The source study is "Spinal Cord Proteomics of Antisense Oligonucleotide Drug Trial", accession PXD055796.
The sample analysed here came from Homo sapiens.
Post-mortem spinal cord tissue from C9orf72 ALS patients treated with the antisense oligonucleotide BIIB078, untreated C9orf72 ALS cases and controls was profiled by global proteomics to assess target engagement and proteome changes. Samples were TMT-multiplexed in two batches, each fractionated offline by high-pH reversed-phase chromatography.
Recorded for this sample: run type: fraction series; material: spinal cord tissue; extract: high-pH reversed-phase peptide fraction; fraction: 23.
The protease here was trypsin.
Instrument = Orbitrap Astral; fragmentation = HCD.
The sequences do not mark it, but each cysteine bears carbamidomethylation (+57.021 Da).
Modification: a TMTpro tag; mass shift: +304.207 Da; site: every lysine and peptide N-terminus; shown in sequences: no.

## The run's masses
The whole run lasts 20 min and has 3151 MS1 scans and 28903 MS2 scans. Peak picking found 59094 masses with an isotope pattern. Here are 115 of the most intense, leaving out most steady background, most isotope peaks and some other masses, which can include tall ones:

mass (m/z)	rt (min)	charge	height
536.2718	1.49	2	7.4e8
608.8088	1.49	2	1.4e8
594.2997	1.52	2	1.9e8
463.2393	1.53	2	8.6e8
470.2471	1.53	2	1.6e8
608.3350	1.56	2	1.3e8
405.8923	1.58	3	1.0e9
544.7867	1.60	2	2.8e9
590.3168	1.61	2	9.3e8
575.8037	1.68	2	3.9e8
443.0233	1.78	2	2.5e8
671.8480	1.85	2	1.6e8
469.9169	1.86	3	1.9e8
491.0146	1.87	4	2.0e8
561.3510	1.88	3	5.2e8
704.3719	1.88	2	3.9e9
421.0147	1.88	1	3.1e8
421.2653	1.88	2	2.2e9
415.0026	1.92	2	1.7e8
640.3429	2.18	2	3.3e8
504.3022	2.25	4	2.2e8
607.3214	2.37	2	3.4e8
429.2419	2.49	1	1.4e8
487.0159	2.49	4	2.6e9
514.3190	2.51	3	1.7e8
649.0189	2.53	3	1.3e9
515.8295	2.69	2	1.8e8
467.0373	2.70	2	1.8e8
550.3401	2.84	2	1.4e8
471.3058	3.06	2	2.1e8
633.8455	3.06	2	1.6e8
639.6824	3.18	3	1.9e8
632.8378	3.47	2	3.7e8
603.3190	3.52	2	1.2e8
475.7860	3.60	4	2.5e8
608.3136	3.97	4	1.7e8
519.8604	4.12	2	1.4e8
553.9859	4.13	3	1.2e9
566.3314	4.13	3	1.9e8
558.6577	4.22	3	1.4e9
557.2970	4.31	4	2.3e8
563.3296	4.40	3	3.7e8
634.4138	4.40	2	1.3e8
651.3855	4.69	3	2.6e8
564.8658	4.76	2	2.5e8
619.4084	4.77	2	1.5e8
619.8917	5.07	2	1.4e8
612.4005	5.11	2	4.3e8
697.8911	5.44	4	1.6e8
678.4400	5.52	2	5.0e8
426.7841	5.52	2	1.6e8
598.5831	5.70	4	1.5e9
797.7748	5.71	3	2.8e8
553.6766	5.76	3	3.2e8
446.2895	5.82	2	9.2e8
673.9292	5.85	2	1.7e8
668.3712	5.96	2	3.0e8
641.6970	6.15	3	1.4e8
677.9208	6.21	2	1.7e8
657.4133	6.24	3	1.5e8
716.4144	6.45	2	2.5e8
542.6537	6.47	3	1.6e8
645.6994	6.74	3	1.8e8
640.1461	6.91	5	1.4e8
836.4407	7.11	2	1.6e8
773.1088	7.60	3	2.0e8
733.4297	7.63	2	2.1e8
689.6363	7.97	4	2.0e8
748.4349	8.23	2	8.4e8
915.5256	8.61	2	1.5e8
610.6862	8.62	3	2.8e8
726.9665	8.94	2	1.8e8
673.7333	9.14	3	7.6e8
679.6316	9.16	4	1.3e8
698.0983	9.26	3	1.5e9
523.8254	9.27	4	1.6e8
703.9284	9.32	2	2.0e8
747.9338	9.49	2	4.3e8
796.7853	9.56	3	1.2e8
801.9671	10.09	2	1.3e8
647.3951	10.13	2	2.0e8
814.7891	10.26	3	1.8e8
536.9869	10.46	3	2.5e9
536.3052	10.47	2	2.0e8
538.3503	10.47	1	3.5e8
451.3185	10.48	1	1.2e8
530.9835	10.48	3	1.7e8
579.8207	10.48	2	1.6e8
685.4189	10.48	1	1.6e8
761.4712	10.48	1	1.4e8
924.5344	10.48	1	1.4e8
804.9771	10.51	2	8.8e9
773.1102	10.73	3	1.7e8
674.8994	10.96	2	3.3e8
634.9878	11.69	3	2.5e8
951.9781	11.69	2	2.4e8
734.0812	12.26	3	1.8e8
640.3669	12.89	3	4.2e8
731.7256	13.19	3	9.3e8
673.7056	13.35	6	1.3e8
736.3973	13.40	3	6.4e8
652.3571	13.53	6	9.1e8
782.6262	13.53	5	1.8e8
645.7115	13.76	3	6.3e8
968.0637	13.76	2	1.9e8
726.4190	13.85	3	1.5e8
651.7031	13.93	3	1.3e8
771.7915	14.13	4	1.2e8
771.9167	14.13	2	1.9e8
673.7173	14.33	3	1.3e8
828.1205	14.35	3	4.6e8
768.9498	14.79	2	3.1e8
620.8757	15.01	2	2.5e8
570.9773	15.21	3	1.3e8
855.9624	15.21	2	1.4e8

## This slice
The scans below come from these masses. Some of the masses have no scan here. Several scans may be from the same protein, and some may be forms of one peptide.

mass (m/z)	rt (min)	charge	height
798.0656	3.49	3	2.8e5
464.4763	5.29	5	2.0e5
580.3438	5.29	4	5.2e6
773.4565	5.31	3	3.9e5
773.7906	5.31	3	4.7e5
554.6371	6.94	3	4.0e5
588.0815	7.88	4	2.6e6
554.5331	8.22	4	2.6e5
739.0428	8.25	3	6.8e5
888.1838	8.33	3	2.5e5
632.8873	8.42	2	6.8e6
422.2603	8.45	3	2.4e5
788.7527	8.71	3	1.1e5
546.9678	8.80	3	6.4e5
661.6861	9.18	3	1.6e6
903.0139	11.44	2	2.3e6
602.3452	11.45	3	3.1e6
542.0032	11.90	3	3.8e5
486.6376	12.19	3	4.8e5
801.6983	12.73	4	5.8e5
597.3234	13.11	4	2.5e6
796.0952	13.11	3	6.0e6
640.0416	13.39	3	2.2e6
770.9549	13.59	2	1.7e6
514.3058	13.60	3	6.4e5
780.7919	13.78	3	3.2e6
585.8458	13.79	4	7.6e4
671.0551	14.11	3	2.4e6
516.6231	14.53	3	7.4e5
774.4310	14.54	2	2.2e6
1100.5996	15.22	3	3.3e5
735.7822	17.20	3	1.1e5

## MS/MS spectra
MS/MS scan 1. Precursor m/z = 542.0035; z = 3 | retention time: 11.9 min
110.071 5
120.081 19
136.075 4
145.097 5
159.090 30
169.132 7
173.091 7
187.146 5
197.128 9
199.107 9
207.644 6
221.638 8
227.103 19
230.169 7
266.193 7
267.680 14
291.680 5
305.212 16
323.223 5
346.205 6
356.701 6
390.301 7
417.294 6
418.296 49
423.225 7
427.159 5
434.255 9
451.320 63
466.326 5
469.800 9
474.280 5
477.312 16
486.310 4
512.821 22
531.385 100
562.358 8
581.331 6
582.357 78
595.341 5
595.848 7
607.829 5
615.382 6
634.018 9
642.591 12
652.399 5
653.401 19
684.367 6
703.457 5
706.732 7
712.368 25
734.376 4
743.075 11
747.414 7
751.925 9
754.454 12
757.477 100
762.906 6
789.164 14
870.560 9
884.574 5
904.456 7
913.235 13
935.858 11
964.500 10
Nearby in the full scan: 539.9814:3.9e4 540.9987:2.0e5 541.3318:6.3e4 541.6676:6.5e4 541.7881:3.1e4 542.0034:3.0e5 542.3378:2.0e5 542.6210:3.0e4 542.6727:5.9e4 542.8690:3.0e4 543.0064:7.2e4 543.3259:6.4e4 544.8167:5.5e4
Rank 1: IIPEITAMK (confidence 99%)
From: DNA topoisomerase 2-beta (TOP2B, Q02880)
Fragment assignments: 145.097 [TA-CO internal], 173.091 [TA internal], 199.107 [PE-CO internal], 227.103 [PE internal], 291.680 [y2++], 305.212 [tag ion], 390.301 [a1], 418.296 [b1], 451.320 [y1], 531.385 [b2], 582.357 [y2], 595.341 [y8-NH3++], 653.401 [y3], 754.454 [y4], 757.477 [b4], 870.560 [b5]

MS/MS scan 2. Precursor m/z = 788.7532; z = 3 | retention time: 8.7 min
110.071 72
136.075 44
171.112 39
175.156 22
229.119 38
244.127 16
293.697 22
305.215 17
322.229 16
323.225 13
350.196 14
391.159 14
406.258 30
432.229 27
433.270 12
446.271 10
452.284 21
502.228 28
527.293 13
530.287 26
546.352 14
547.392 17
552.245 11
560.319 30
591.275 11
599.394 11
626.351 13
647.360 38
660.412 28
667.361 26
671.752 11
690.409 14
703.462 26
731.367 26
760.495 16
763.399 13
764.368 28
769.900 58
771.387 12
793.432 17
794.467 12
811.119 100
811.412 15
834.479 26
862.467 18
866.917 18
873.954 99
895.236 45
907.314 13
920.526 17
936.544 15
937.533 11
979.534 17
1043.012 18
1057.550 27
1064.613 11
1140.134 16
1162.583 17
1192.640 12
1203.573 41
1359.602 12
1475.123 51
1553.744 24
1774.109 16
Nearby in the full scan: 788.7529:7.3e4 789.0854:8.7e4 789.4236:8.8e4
Rank 1: no confident match

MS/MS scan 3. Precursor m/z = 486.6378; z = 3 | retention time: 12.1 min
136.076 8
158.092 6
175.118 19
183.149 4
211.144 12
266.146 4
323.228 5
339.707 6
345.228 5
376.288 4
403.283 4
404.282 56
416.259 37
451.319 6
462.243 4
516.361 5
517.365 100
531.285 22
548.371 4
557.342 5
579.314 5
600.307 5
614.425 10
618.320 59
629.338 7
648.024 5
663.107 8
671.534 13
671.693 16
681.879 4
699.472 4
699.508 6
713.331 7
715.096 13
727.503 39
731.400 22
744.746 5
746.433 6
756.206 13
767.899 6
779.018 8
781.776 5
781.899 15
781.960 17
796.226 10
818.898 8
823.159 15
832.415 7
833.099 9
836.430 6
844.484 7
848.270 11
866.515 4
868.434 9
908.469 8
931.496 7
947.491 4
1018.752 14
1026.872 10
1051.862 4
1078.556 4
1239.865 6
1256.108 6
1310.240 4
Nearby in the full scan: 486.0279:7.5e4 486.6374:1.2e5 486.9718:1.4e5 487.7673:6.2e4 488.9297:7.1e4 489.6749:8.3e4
Rank 1: VIPLISDAGLR (confidence 99%)
From: LETM1 domain-containing protein 1 (LETMD1, Q6P1Q0)
Fragment assignments: 158.092 [y1-NH3], 175.118 [y1], 183.149 [IP-CO internal], 211.144 [IP internal], 266.146 [y5++], 345.228 [y3], 376.288 [a1], 404.282 [b1], 416.259 [y4], 517.365 [b2], 531.285 [y5], 600.307 [y6-H2O], 614.425 [b3], 618.320 [y6], 699.508 [a4], 727.503 [b4], 731.400 [y7], 844.484 [y8]

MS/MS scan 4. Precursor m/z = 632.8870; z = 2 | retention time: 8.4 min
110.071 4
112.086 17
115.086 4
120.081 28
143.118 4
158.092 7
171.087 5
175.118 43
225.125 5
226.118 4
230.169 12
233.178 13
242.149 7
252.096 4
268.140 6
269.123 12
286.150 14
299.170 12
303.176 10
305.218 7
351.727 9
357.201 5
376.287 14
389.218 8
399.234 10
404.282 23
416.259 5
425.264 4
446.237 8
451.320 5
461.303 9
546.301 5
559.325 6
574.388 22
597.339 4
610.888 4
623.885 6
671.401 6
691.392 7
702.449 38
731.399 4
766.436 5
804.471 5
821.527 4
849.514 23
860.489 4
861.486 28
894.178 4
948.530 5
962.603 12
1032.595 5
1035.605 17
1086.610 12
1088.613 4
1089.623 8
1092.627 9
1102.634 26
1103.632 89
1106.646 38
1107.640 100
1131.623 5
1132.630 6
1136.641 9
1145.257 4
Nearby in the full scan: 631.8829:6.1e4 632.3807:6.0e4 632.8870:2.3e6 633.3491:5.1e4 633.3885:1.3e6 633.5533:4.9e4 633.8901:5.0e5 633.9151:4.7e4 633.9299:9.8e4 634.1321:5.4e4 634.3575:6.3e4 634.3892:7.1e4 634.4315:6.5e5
Rank 1: VGLQFLQR (confidence 99%)
From: Sterol 26-hydroxylase, mitochondrial (CYP27A1, Q02318)
Fragment assignments: 112.086 [immonium R-NH3], 120.081 [immonium F], 158.092 [y1-NH3], 175.118 [y1], 286.150 [y2-NH3], 299.170 [GLQ internal], 303.176 [y2], 376.287 [a1], 389.218 [LQF internal], 399.234 [y3-NH3], 404.282 [b1], 416.259 [y3], 446.237 [GLQF internal], 461.303 [b2], 546.301 [y4-NH3], 574.388 [b3], 623.885 [parent-H2O++], 691.392 [y5], 702.449 [b4], 804.471 [y6], 849.514 [b5], 861.486 [y7], 962.603 [b6]

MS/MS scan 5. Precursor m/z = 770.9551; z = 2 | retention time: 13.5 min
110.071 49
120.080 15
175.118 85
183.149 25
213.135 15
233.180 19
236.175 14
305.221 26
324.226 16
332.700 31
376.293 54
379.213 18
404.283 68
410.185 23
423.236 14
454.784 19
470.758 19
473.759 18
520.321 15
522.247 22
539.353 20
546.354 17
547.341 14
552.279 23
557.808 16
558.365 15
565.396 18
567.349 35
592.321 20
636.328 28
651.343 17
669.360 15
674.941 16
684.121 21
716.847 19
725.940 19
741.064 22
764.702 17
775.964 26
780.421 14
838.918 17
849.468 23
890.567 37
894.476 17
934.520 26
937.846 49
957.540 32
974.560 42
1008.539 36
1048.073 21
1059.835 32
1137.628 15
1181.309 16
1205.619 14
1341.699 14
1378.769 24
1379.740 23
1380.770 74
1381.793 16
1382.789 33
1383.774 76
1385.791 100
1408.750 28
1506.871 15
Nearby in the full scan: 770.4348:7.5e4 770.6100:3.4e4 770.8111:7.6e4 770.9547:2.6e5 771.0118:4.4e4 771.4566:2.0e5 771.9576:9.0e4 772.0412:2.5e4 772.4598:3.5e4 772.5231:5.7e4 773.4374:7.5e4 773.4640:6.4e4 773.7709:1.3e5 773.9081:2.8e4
Rank 1: VYPILVEFTR (confidence 99%)
From: Hypoxia up-regulated protein 1 (HYOU1, Q9Y4L1)
Fragment assignments: 120.080 [immonium F], 175.118 [y1], 324.226 [PIL internal], 376.293 [a1], 404.283 [b1], 423.236 [y3], 539.353 [a2], 552.279 [y4], 567.349 [b2], 651.343 [y5], 890.567 [b5], 957.540 [y8-NH3], 974.560 [y8], 1137.628 [y9]

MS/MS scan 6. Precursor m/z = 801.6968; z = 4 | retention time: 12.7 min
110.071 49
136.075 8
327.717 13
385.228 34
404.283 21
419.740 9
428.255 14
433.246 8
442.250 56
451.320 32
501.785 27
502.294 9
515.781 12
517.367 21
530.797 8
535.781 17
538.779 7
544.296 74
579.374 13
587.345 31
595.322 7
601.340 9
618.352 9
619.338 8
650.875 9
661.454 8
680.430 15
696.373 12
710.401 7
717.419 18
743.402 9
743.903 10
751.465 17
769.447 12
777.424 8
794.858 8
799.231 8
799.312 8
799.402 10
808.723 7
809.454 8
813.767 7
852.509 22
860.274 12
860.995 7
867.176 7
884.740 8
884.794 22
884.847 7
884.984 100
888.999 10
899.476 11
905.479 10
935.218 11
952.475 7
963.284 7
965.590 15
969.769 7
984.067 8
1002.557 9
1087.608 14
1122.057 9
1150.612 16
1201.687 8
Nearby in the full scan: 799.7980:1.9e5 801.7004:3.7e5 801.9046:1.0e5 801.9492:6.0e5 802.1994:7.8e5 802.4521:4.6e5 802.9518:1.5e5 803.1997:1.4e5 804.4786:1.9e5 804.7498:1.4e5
Rank 1: VIHDNFGIVEGLMTTVHAITATQK (confidence 99%)
From: Glyceraldehyde-3-phosphate dehydrogenase (GAPDH, P04406)
Fragment assignments: 110.071 [immonium H], 327.717 [b3++], 385.228 [b4++], 404.283 [b1], 433.246 [b5-H2O++], 442.250 [b5++], 451.320 [y1], 515.781 [b6++], 517.367 [b2], 535.781 [b7-NH3++], 544.296 [b7++], 579.374 [y2], 587.345 [y8++], 680.430 [y3], 743.402 [b11++], 743.903 [b11++ isotope], 751.465 [y4], 769.447 [b4], 852.509 [y5], 965.590 [y6], 1002.557 [y16++], 1087.608 [y18++]

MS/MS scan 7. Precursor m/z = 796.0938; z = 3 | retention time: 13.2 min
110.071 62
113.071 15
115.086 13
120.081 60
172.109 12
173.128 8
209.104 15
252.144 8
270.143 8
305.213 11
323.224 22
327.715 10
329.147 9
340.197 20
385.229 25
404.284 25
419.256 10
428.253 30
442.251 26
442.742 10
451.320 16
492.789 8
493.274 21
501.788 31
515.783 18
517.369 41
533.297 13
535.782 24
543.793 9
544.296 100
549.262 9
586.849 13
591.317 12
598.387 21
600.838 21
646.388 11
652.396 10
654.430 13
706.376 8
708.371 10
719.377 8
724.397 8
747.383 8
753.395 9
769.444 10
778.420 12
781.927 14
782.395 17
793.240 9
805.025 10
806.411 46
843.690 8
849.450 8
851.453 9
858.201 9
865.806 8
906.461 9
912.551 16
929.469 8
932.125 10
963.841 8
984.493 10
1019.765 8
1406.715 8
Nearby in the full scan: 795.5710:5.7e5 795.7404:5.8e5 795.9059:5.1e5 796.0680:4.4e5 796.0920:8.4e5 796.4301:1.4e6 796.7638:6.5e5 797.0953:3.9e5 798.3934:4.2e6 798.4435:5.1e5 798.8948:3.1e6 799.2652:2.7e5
Compared with scan 6, this peptide measures about 817.50 Da lighter. The peaks in common include scan 6's b1, b2, b3++, b4, b4++, b5++, b6++ and b7++.
Rank 1: VIHDNFGIVEGLM(+15.99)TTVHAI (confidence 99%)
From: Glyceraldehyde-3-phosphate dehydrogenase (GAPDH, P04406)
Fragment assignments: 110.071 [immonium H], 120.081 [immonium F], 209.104 [HA internal], 305.213 [tag ion], 327.715 [b3++], 340.197 [y3], 385.229 [b4++], 404.284 [b1], 442.251 [b5++], 515.783 [b6++], 517.369 [b2], 535.782 [b7-NH3++], 544.296 [b7++], 600.838 [b8++], 654.430 [b3], 706.376 [b10-NH3++], 724.397 [y7-CH4SO], 769.444 [b4]

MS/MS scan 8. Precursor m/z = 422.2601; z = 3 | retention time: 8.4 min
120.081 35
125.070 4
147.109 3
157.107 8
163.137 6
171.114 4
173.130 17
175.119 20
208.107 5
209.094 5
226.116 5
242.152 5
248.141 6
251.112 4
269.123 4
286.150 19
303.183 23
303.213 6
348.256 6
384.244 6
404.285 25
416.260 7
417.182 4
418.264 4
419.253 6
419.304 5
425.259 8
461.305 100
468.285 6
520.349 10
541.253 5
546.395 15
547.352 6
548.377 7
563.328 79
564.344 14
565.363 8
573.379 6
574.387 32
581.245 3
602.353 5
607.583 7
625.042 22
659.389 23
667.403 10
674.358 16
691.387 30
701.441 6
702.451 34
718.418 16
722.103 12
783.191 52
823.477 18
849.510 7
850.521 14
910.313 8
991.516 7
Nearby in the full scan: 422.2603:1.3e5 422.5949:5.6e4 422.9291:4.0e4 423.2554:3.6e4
The same neutral mass as scan 4, in a different charge state and at about the same time. Recurring here: scan 4's b2, b3, b4, b5, y1, y2, y3 and y5.
Rank 1: VGLQFLQR (confidence 99%)
From: Sterol 26-hydroxylase, mitochondrial (CYP27A1, Q02318)
Fragment assignments: 120.081 [immonium F], 157.107 [y1-H2O], 171.114 [GL internal], 175.119 [y1], 286.150 [y2-NH3], 303.183 [y2], 404.285 [b1], 416.260 [y3], 461.305 [b2], 546.395 [a3], 563.328 [y4], 574.387 [b3], 674.358 [y5-NH3], 691.387 [y5], 702.451 [b4], 849.510 [b5]

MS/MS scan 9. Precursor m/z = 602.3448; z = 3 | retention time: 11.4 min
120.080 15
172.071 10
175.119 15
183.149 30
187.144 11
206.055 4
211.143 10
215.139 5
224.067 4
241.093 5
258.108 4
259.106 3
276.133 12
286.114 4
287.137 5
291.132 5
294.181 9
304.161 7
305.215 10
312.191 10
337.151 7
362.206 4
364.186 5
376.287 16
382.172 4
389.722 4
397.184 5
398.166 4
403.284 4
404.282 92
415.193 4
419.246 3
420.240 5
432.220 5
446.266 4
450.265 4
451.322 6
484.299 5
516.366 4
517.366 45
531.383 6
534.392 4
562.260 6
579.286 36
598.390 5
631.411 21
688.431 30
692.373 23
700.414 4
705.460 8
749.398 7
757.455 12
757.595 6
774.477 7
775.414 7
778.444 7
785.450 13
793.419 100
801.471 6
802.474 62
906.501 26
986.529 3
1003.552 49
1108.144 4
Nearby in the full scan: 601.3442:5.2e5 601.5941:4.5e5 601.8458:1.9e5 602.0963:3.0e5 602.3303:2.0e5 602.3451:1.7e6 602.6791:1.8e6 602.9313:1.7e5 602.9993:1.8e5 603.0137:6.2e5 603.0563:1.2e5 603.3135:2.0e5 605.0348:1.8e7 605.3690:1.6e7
Rank 1: VINGNPITIFQER (confidence 99%)
From: Glyceraldehyde-3-phosphate dehydrogenase (GAPDH, P04406)
Fragment assignments: 120.080 [immonium F], 172.071 [NG internal], 175.119 [y1], 183.149 [PI-CO internal], 187.144 [IT-CO internal], 211.143 [PI internal], 215.139 [IT internal], 258.108 [QE internal], 276.133 [FQ internal], 286.114 [NGN internal], 287.137 [y2-NH3], 294.181 [PIT-H2O internal], 304.161 [y2], 305.215 [tag ion], 312.191 [PIT internal], 362.206 [TIF internal], 376.287 [a1], 404.282 [b1], 415.193 [y3-NH3], 432.220 [y3], 517.366 [b2], 562.260 [y4-NH3], 579.286 [y4], 631.411 [b3], 688.431 [b4], 692.373 [y5], 774.477 [a5], 775.414 [y6-H2O], 785.450 [b5-NH3], 793.419 [y6], 802.474 [b5], 906.501 [y7], 986.529 [y8-NH3], 1003.552 [y8]

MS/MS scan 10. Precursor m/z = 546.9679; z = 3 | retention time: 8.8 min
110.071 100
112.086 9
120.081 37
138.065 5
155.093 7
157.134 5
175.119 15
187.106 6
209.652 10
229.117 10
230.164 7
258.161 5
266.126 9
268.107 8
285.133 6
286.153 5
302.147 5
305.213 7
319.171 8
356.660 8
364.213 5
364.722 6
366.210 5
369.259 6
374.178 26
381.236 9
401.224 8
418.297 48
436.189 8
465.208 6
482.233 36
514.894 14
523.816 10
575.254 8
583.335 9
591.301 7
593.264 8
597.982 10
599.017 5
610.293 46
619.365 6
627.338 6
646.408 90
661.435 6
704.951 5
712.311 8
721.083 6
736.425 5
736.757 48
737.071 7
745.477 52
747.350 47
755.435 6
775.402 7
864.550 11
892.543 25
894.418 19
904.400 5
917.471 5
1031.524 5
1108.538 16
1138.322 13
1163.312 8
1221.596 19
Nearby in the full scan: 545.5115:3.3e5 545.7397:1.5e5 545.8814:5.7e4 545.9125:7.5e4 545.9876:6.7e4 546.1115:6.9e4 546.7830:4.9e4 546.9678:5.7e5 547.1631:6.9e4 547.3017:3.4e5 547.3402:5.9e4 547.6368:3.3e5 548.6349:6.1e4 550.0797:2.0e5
Rank 1: LIDVFHQYSGR (confidence 99%)
From: Protein S100-B (S100B, P04271)
Fragment assignments: 110.071 [immonium H], 112.086 [immonium R-NH3], 120.081 [immonium F], 175.119 [y1], 229.117 [ID internal], 266.126 [HQ internal], 285.133 [FH internal], 302.147 [y3-NH3], 305.213 [tag ion], 319.171 [y3], 374.178 [y6++], 418.297 [b1], 465.208 [y4-NH3], 482.233 [y4], 593.264 [y5-NH3], 610.293 [y5], 646.408 [b3], 745.477 [b4], 747.350 [y6], 864.550 [a5], 892.543 [b5], 894.418 [y7], 1221.596 [y10]

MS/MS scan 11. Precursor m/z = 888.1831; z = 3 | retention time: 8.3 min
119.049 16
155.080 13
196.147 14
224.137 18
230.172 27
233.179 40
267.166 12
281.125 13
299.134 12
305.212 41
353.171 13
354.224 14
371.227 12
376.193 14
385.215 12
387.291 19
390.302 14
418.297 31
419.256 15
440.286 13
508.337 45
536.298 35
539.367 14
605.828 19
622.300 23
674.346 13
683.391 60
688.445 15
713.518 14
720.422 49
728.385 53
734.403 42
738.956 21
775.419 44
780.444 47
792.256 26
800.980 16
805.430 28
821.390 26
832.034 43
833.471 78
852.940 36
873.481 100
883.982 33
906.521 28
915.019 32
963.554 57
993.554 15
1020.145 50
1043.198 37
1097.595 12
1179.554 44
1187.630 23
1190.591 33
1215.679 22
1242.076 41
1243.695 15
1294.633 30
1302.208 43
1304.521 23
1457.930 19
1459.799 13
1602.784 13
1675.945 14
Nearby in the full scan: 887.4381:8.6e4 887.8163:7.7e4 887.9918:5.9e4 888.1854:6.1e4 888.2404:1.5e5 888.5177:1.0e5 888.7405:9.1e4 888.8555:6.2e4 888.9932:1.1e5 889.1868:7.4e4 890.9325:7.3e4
Rank 1: SGSPTVPIKPPCIPN(+0.98)GK (confidence 70%)
From: Calcium/calmodulin-dependent protein kinase type II subunit delta (CAMK2D, Q13557), if the peptide is right
Fragment assignments: 508.337 [y2], 536.298 [b3], 720.422 [y4], 734.403 [b5], 833.471 [b6], 906.521 [b12-H2O++], 963.554 [b13-NH3++], 993.554 [y6], 1097.595 [b16-H2O++], 1187.630 [y8]

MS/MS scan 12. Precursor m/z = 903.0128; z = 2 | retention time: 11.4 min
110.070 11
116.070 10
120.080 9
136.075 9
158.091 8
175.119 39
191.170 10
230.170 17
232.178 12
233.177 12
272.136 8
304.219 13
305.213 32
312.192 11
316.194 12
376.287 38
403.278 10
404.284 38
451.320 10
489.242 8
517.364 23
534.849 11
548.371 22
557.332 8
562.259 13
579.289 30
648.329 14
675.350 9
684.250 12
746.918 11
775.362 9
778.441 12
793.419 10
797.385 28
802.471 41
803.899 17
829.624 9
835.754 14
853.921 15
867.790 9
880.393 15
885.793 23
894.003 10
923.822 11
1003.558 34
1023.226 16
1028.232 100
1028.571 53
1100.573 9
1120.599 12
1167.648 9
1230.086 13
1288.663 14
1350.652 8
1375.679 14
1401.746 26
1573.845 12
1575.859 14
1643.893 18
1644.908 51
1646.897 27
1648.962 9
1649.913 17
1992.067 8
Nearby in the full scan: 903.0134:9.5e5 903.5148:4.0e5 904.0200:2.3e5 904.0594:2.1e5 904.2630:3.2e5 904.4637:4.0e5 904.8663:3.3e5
The same neutral mass as scan 9, at another charge and at about the same time. Recurring here: scan 9's b1, b2, b5, y1, y4, y6 and y8.
Rank 1: VINGNPITIFQER (confidence 99%)
From: Glyceraldehyde-3-phosphate dehydrogenase (GAPDH, P04406)
Fragment assignments: 120.080 [immonium F], 158.091 [y1-NH3], 175.119 [y1], 305.213 [tag ion], 312.192 [PIT internal], 376.287 [a1], 404.284 [b1], 517.364 [b2], 562.259 [y4-NH3], 579.289 [y4], 675.350 [y5-NH3], 793.419 [y6], 802.471 [b5], 894.003 [parent-H2O++], 1003.558 [y8], 1100.573 [y9-NH3], 1288.663 [y11], 1401.746 [y12]

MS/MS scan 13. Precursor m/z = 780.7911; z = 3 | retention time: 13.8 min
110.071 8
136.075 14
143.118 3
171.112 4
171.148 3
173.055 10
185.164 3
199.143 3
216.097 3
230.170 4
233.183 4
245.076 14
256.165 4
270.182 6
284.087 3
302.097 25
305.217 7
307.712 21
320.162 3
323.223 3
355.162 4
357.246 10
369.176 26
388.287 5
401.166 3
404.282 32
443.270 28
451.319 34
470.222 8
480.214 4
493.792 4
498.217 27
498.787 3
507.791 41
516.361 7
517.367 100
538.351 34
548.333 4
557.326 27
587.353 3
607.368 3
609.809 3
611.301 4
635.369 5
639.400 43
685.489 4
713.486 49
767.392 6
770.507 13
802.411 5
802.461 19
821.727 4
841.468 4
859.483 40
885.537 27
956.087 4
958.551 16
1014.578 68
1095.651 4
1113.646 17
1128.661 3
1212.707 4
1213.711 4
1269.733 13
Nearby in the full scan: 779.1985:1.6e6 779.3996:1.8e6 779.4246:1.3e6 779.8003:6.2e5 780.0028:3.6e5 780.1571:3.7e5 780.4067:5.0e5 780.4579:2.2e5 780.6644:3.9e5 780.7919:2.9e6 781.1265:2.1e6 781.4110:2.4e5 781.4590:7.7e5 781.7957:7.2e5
Rank 1: VLPVGDEVVGIVGYTSK (confidence 99%)
From: 5'-nucleotidase (NT5E, P21589)
Fragment assignments: 136.075 [immonium Y], 143.118 [GI-CO internal], 171.112 [GI internal], 171.148 [VV-CO internal], 173.055 [GD internal], 199.143 [VV internal], 245.076 [DE internal], 256.165 [VVG internal], 270.182 [VGI internal], 284.087 [GDE-H2O internal], 302.097 [GDE internal], 320.162 [VGY internal], 369.176 [PVGD internal], 401.166 [VGDE internal], 404.282 [b1], 451.319 [y1], 498.217 [PVGDE internal], 517.367 [b2], 538.351 [y2], 639.400 [y3], 685.489 [a4], 713.486 [b4], 770.507 [b5], 802.461 [y4], 841.468 [y5-H2O], 859.483 [y5], 885.537 [b6], 958.551 [y6], 1014.578 [b7], 1113.646 [b8], 1128.661 [y8], 1212.707 [b9], 1213.711 [b9 isotope], 1269.733 [b10]

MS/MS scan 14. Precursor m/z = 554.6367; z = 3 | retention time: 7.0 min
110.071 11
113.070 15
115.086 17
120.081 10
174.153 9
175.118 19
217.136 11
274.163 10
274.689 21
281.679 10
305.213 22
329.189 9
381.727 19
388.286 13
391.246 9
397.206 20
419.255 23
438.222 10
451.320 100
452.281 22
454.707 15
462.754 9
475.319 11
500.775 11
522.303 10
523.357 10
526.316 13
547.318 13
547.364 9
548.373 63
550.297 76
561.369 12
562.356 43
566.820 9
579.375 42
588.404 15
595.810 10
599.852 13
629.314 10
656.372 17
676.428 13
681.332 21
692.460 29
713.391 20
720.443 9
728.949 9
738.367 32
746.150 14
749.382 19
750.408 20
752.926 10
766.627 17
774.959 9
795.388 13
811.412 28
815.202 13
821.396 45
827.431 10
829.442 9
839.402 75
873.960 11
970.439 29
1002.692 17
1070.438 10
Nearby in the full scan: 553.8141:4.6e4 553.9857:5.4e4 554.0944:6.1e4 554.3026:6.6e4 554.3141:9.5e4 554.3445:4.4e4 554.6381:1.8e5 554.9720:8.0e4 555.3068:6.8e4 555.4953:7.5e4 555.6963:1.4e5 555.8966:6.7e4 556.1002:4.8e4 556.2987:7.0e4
Rank 1: NMMGTMIQK (confidence 99%)
From: Nuclear factor NF-kappa-B p100 subunit (NFKB2, Q00653)
Fragment assignments: 281.679 [y2-NH3++], 305.213 [tag ion], 419.255 [b1], 451.320 [y1], 522.303 [a2], 550.297 [b2], 561.369 [y2-H2O], 562.356 [y2-NH3], 579.375 [y2], 681.332 [b3], 692.460 [y3], 738.367 [b4], 811.412 [a5], 821.396 [b5-H2O], 839.402 [b5], 970.439 [b6]

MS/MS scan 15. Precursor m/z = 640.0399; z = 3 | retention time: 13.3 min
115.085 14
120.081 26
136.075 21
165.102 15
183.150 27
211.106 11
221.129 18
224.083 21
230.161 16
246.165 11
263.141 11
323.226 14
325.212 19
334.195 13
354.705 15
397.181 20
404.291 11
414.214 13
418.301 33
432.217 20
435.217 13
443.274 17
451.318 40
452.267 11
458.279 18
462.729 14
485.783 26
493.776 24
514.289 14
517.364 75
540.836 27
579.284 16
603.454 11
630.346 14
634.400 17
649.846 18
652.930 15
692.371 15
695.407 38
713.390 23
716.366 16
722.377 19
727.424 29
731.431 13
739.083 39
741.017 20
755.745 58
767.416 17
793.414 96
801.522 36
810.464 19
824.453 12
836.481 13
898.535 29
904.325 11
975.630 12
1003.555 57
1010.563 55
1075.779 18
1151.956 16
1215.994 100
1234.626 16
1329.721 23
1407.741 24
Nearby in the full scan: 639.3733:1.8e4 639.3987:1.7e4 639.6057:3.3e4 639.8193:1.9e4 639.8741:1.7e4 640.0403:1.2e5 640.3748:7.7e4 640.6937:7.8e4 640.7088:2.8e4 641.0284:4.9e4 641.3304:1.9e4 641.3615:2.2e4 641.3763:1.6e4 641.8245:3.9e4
Against scan 9, the neutral mass is about 113.09 Da heavier. Recurring here: that scan's y3, y4, y5, y6 and y8. Shifted by that mass: that scan's b1 to 517.364 (b2 here), b4 to 801.522 (b5 here).
Rank 1: LVINGNPITIFQER (confidence 99%)
From: Glyceraldehyde-3-phosphate dehydrogenase (GAPDH, P04406)
Fragment assignments: 120.081 [immonium F], 414.214 [y3-H2O], 418.301 [b1], 432.217 [y3], 493.776 [y8-NH3++], 517.364 [b2], 579.284 [y4], 692.371 [y5], 793.414 [y6], 801.522 [b5], 898.535 [b6-NH3], 1003.555 [y8]

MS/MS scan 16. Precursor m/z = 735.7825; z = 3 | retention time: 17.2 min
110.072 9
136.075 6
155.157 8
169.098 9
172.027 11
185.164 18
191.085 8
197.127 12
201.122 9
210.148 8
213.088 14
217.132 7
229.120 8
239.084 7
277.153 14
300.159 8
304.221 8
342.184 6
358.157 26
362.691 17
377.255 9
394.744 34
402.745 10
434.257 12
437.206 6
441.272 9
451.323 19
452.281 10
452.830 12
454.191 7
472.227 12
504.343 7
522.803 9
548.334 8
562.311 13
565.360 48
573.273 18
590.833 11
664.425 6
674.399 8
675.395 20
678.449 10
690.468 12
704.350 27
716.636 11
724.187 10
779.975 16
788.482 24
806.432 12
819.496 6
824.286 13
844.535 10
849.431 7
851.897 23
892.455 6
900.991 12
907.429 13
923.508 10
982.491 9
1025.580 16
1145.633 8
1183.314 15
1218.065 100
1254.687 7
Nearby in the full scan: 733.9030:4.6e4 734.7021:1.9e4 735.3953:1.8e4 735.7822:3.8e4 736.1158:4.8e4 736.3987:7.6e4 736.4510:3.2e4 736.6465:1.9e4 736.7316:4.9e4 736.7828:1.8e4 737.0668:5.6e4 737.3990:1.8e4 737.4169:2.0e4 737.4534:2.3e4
Rank 1: EQLLLDELVALVNK (confidence 99%)
From: EH domain-binding protein 1 (EHBP1, Q8NDI1)
Fragment assignments: 434.257 [b1], 451.323 [y1], 548.334 [y2-NH3], 562.311 [b2], 565.360 [y2], 664.425 [y3], 675.395 [b3], 788.482 [b4], 1145.633 [b7]

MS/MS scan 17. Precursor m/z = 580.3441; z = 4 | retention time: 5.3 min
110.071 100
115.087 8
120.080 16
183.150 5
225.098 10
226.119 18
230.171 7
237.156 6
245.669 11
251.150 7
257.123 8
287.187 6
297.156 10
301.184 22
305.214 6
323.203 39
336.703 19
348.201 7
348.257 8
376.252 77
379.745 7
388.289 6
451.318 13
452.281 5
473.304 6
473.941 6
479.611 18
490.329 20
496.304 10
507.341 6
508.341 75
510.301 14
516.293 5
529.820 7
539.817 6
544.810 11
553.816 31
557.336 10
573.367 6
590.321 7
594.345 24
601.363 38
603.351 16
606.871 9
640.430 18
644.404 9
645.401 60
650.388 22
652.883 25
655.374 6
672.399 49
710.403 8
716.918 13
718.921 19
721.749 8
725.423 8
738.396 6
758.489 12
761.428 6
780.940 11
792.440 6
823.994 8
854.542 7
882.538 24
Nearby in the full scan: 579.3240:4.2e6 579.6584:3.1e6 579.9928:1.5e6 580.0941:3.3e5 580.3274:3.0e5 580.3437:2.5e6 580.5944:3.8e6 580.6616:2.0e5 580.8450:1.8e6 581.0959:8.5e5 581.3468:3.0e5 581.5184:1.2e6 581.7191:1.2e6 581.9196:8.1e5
Rank 1: APQAPLHSVVQQLHGK (confidence 99%)
From: Ribosomal protein S6 kinase alpha-1 (RPS6KA1, Q15418)
Fragment assignments: 110.071 [immonium H], 225.098 [HS internal], 226.119 [PQ internal], 251.150 [LH internal], 257.123 [QQ internal], 297.156 [PQA internal], 305.214 [tag ion], 323.203 [y3++], 348.201 [PLH internal], 348.257 [a1], 376.252 [b1], 379.745 [y4++], 451.318 [y1], 473.304 [b2], 479.611 [y10+++], 490.329 [y2-H2O], 508.341 [y2], 510.301 [b7++], 544.810 [b8-H2O++], 553.816 [b8++], 557.336 [y7++], 573.367 [a3], 594.345 [b9-H2O++], 601.363 [b3], 603.351 [b9++], 606.871 [y8++], 644.404 [a4], 645.401 [y3], 650.388 [y9++], 652.883 [b10++], 655.374 [b4-NH3], 672.399 [b4], 710.403 [y10-NH3++], 716.918 [b11++], 718.921 [y10++], 758.489 [y4], 780.940 [b12++], 823.994 [y12++], 854.542 [a6], 882.538 [b6]

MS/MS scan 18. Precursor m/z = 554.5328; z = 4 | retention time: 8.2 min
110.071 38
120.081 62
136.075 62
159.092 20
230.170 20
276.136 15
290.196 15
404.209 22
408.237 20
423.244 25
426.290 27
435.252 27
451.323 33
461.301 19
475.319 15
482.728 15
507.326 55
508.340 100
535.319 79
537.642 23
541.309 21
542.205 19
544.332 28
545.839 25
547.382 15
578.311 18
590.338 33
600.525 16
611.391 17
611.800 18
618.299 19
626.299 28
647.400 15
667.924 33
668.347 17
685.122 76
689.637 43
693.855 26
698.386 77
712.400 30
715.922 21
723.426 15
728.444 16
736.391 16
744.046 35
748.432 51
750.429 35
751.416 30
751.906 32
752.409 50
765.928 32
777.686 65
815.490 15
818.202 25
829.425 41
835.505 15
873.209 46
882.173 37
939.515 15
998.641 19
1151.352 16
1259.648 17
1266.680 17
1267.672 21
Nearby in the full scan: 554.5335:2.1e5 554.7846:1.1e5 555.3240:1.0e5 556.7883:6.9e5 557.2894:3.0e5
Rank 1: MVYMFQYDSTHGK (confidence 90%)
From: Glyceraldehyde-3-phosphate dehydrogenase (GAPDH, P04406)
Fragment assignments: 110.071 [immonium H], 120.081 [immonium F], 136.075 [immonium Y], 408.237 [y5-H2O++], 451.323 [y1], 507.326 [a2], 508.340 [y2], 535.319 [b2], 611.800 [y8-NH3++], 693.855 [y9++], 698.386 [b3], 728.444 [y4-H2O], 829.425 [b4]

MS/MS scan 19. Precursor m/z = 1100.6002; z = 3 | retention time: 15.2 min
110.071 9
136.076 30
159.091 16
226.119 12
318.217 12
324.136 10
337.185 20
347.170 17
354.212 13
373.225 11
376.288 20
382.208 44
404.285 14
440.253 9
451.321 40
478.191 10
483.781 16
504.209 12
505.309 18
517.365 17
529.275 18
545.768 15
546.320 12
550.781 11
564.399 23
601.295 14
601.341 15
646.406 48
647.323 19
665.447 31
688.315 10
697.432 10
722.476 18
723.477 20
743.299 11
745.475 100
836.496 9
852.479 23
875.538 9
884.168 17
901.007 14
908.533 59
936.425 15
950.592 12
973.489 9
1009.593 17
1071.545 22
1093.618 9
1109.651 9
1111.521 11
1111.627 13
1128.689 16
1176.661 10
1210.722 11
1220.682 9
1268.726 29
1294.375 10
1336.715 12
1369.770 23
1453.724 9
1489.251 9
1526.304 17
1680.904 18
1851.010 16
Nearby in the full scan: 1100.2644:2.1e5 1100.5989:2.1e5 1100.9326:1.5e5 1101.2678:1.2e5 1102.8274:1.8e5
Rank 1: VLEVYTTQPGVQFYTGNFLDGTLK selected as M+1 (confidence 99%)
From: Galactose mutarotase (GALM, Q96C23)
Fragment assignments: 136.076 [immonium Y], 226.119 [QP internal], 376.288 [a1], 382.208 [QPGV internal], 404.285 [b1], 451.321 [y1], 517.365 [b2], 529.275 [PGVQF internal], 564.399 [y2], 646.406 [b3], 665.447 [y3], 722.476 [y4], 723.477 [y4 isotope], 745.475 [b4], 908.533 [b5], 950.592 [y6], 1009.593 [b6], 1220.682 [b8-H2O], 1268.726 [y9], 1369.770 [y10]

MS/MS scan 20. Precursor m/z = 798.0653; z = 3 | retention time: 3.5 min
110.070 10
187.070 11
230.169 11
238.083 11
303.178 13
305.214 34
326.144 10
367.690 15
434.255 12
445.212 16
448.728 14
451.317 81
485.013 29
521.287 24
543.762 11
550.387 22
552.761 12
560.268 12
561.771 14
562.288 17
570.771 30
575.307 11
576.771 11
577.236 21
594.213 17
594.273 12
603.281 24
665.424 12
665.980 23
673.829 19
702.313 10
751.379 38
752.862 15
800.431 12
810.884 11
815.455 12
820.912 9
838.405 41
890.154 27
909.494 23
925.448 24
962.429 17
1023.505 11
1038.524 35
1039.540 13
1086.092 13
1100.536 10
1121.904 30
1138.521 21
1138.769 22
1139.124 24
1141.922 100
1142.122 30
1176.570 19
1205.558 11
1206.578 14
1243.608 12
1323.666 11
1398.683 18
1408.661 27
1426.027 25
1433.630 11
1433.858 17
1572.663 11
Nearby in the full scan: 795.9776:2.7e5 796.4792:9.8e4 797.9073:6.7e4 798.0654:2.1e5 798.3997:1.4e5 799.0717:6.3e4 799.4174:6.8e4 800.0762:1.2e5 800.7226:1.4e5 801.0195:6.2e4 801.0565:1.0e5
Rank 1: ESTESSNTTIEDEDVK (confidence 99%)
From: Calcium/calmodulin-dependent protein kinase type II subunit delta (CAMK2D, Q13557)
Fragment assignments: 305.214 [tag ion], 434.255 [b1], 451.317 [y1], 521.287 [b2], 550.387 [y2], 665.424 [y3], 751.379 [b4], 838.405 [b5], 909.494 [y5], 925.448 [b6], 1038.524 [y6]

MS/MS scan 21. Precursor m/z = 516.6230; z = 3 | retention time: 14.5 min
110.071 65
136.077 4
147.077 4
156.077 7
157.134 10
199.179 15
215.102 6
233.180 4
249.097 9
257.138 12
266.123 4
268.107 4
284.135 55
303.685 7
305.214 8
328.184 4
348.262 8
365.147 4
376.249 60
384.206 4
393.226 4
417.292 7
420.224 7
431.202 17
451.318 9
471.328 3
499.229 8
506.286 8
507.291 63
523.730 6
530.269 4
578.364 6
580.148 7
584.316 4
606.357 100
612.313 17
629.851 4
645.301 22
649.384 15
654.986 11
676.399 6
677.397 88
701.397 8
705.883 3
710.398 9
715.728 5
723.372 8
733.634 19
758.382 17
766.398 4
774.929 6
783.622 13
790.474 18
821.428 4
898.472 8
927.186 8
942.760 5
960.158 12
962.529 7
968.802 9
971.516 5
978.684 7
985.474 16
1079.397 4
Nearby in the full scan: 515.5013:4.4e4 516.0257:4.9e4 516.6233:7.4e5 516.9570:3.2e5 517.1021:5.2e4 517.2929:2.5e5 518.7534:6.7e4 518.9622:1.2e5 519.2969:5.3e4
Rank 1: AMVALIDVFHQ (confidence 99%)
From: Protein S100-B (S100B, P04271)
Fragment assignments: 110.071 [immonium H], 147.077 [y1], 215.102 [DV internal], 266.123 [y2-H2O], 284.135 [y2], 305.214 [tag ion], 328.184 [IDV internal], 348.262 [a1], 376.249 [b1], 431.202 [y3], 499.229 [DVFH internal], 507.291 [b2], 530.269 [y4], 578.364 [a3], 606.357 [b3], 645.301 [y5], 677.397 [b4], 701.397 [b10++], 758.382 [y6], 790.474 [b5]

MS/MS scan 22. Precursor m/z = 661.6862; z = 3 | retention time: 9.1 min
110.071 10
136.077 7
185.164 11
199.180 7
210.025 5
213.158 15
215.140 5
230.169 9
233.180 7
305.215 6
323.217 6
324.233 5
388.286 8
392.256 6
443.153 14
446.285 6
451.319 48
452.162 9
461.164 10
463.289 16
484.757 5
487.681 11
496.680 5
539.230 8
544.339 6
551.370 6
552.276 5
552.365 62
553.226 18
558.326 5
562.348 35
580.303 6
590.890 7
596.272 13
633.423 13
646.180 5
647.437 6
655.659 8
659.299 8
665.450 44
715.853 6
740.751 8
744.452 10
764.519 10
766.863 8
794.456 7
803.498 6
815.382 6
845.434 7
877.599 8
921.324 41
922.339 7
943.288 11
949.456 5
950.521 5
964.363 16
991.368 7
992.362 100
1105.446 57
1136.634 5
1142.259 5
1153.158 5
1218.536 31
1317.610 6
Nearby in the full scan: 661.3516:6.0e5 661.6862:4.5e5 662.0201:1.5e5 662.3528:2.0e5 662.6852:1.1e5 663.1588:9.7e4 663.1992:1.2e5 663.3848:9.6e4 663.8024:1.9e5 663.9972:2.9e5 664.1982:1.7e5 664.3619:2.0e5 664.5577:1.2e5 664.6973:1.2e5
Rank 1: none found

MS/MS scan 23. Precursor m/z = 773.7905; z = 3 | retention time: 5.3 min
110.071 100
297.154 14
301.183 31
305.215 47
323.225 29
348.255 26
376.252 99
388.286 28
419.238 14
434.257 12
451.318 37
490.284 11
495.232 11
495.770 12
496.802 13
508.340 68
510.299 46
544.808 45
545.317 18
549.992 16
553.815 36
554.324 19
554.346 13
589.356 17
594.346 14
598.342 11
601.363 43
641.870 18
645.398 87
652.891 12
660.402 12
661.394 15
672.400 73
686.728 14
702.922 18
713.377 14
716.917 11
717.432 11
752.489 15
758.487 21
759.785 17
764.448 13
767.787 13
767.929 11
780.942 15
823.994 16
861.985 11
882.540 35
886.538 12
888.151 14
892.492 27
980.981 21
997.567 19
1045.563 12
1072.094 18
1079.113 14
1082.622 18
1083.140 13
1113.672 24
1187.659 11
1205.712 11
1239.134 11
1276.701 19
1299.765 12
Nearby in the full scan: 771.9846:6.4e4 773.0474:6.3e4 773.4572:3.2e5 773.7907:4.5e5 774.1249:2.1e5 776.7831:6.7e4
Rank 1: APQAPLHSVVQQLHGK selected as M+1 (confidence 99%)
From: Ribosomal protein S6 kinase alpha-1 (RPS6KA1, Q15418)
Fragment assignments: 110.071 [immonium H], 297.154 [PQA internal], 305.215 [tag ion], 348.255 [a1], 376.252 [b1], 419.238 [APLH internal], 451.318 [y1], 508.340 [y2], 510.299 [b7++], 544.808 [b8-H2O++], 553.815 [b8++], 594.346 [b9-H2O++], 601.363 [b3], 641.870 [y9-NH3++], 645.398 [y3], 652.891 [b10++], 672.400 [b4], 716.917 [b11++], 758.487 [y4], 767.787 [parent-NH3+++], 780.942 [b12++], 823.994 [y12++], 882.540 [b6], 886.538 [y5], 997.567 [y6-NH3], 1113.672 [y7], 1205.712 [b9], 1299.765 [y9]

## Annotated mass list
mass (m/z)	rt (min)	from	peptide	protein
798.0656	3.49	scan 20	ESTESSNTTIEDEDVK	CAMK2D
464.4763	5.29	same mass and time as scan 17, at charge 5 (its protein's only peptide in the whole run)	APQAPLHSVVQQLHGK	RPS6KA1 (rests on one peptide)
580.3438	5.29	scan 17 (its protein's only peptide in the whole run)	APQAPLHSVVQQLHGK	RPS6KA1 (rests on one peptide)
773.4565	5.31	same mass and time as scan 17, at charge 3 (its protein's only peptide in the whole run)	APQAPLHSVVQQLHGK	RPS6KA1 (rests on one peptide)
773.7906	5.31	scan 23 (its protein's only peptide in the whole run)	APQAPLHSVVQQLHGK selected as M+1	RPS6KA1 (rests on one peptide)
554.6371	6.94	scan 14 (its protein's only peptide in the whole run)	NMMGTMIQK	NFKB2 (rests on one peptide)
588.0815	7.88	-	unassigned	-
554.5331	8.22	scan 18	MVYMFQYDSTHGK	GAPDH
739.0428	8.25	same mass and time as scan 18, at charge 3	MVYMFQYDSTHGK	GAPDH
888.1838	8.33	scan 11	SGSPTVPIKPPCIPN(+0.98)GK (uncertain)	CAMK2D, if the peptide is right
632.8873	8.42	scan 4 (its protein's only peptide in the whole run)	VGLQFLQR	CYP27A1 (rests on one peptide)
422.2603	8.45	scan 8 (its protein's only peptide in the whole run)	VGLQFLQR	CYP27A1 (rests on one peptide)
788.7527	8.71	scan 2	unassigned	-
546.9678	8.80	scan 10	LIDVFHQYSGR	S100B
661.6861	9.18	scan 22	unassigned	-
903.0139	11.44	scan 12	VINGNPITIFQER	GAPDH
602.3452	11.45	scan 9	VINGNPITIFQER	GAPDH
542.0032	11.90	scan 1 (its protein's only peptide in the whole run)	IIPEITAMK	TOP2B (rests on one peptide)
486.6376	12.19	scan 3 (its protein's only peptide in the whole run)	VIPLISDAGLR	LETMD1 (rests on one peptide)
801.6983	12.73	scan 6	VIHDNFGIVEGLMTTVHAITATQK	GAPDH
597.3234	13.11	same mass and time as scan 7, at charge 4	VIHDNFGIVEGLM(+15.99)TTVHAI	GAPDH
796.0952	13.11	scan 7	VIHDNFGIVEGLM(+15.99)TTVHAI	GAPDH
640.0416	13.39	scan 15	LVINGNPITIFQER	GAPDH
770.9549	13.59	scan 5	VYPILVEFTR	HYOU1
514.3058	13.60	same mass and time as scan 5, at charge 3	VYPILVEFTR	HYOU1
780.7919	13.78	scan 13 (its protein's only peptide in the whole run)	VLPVGDEVVGIVGYTSK	NT5E (rests on one peptide)
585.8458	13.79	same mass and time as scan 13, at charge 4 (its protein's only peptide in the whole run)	VLPVGDEVVGIVGYTSK	NT5E (rests on one peptide)
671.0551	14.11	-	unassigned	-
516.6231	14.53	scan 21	AMVALIDVFHQ	S100B
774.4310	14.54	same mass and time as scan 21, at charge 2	AMVALIDVFHQ	S100B
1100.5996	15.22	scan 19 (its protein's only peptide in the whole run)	VLEVYTTQPGVQFYTGNFLDGTLK selected as M+1	GALM (rests on one peptide)
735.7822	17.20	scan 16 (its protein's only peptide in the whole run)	EQLLLDELVALVNK	EHBP1 (rests on one peptide)

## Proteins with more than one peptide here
- Scans 6, 7, 9, 12, 15 and 18: 5 peptides of Glyceraldehyde-3-phosphate dehydrogenase (GAPDH, P04406). These scans cover residues 43-55, 67-80 and 163-186 of its 335 residues.
- Scans 10 and 21: 2 peptides of Protein S100-B (S100B, P04271). These scans cover residues 7-21 of its 92 residues.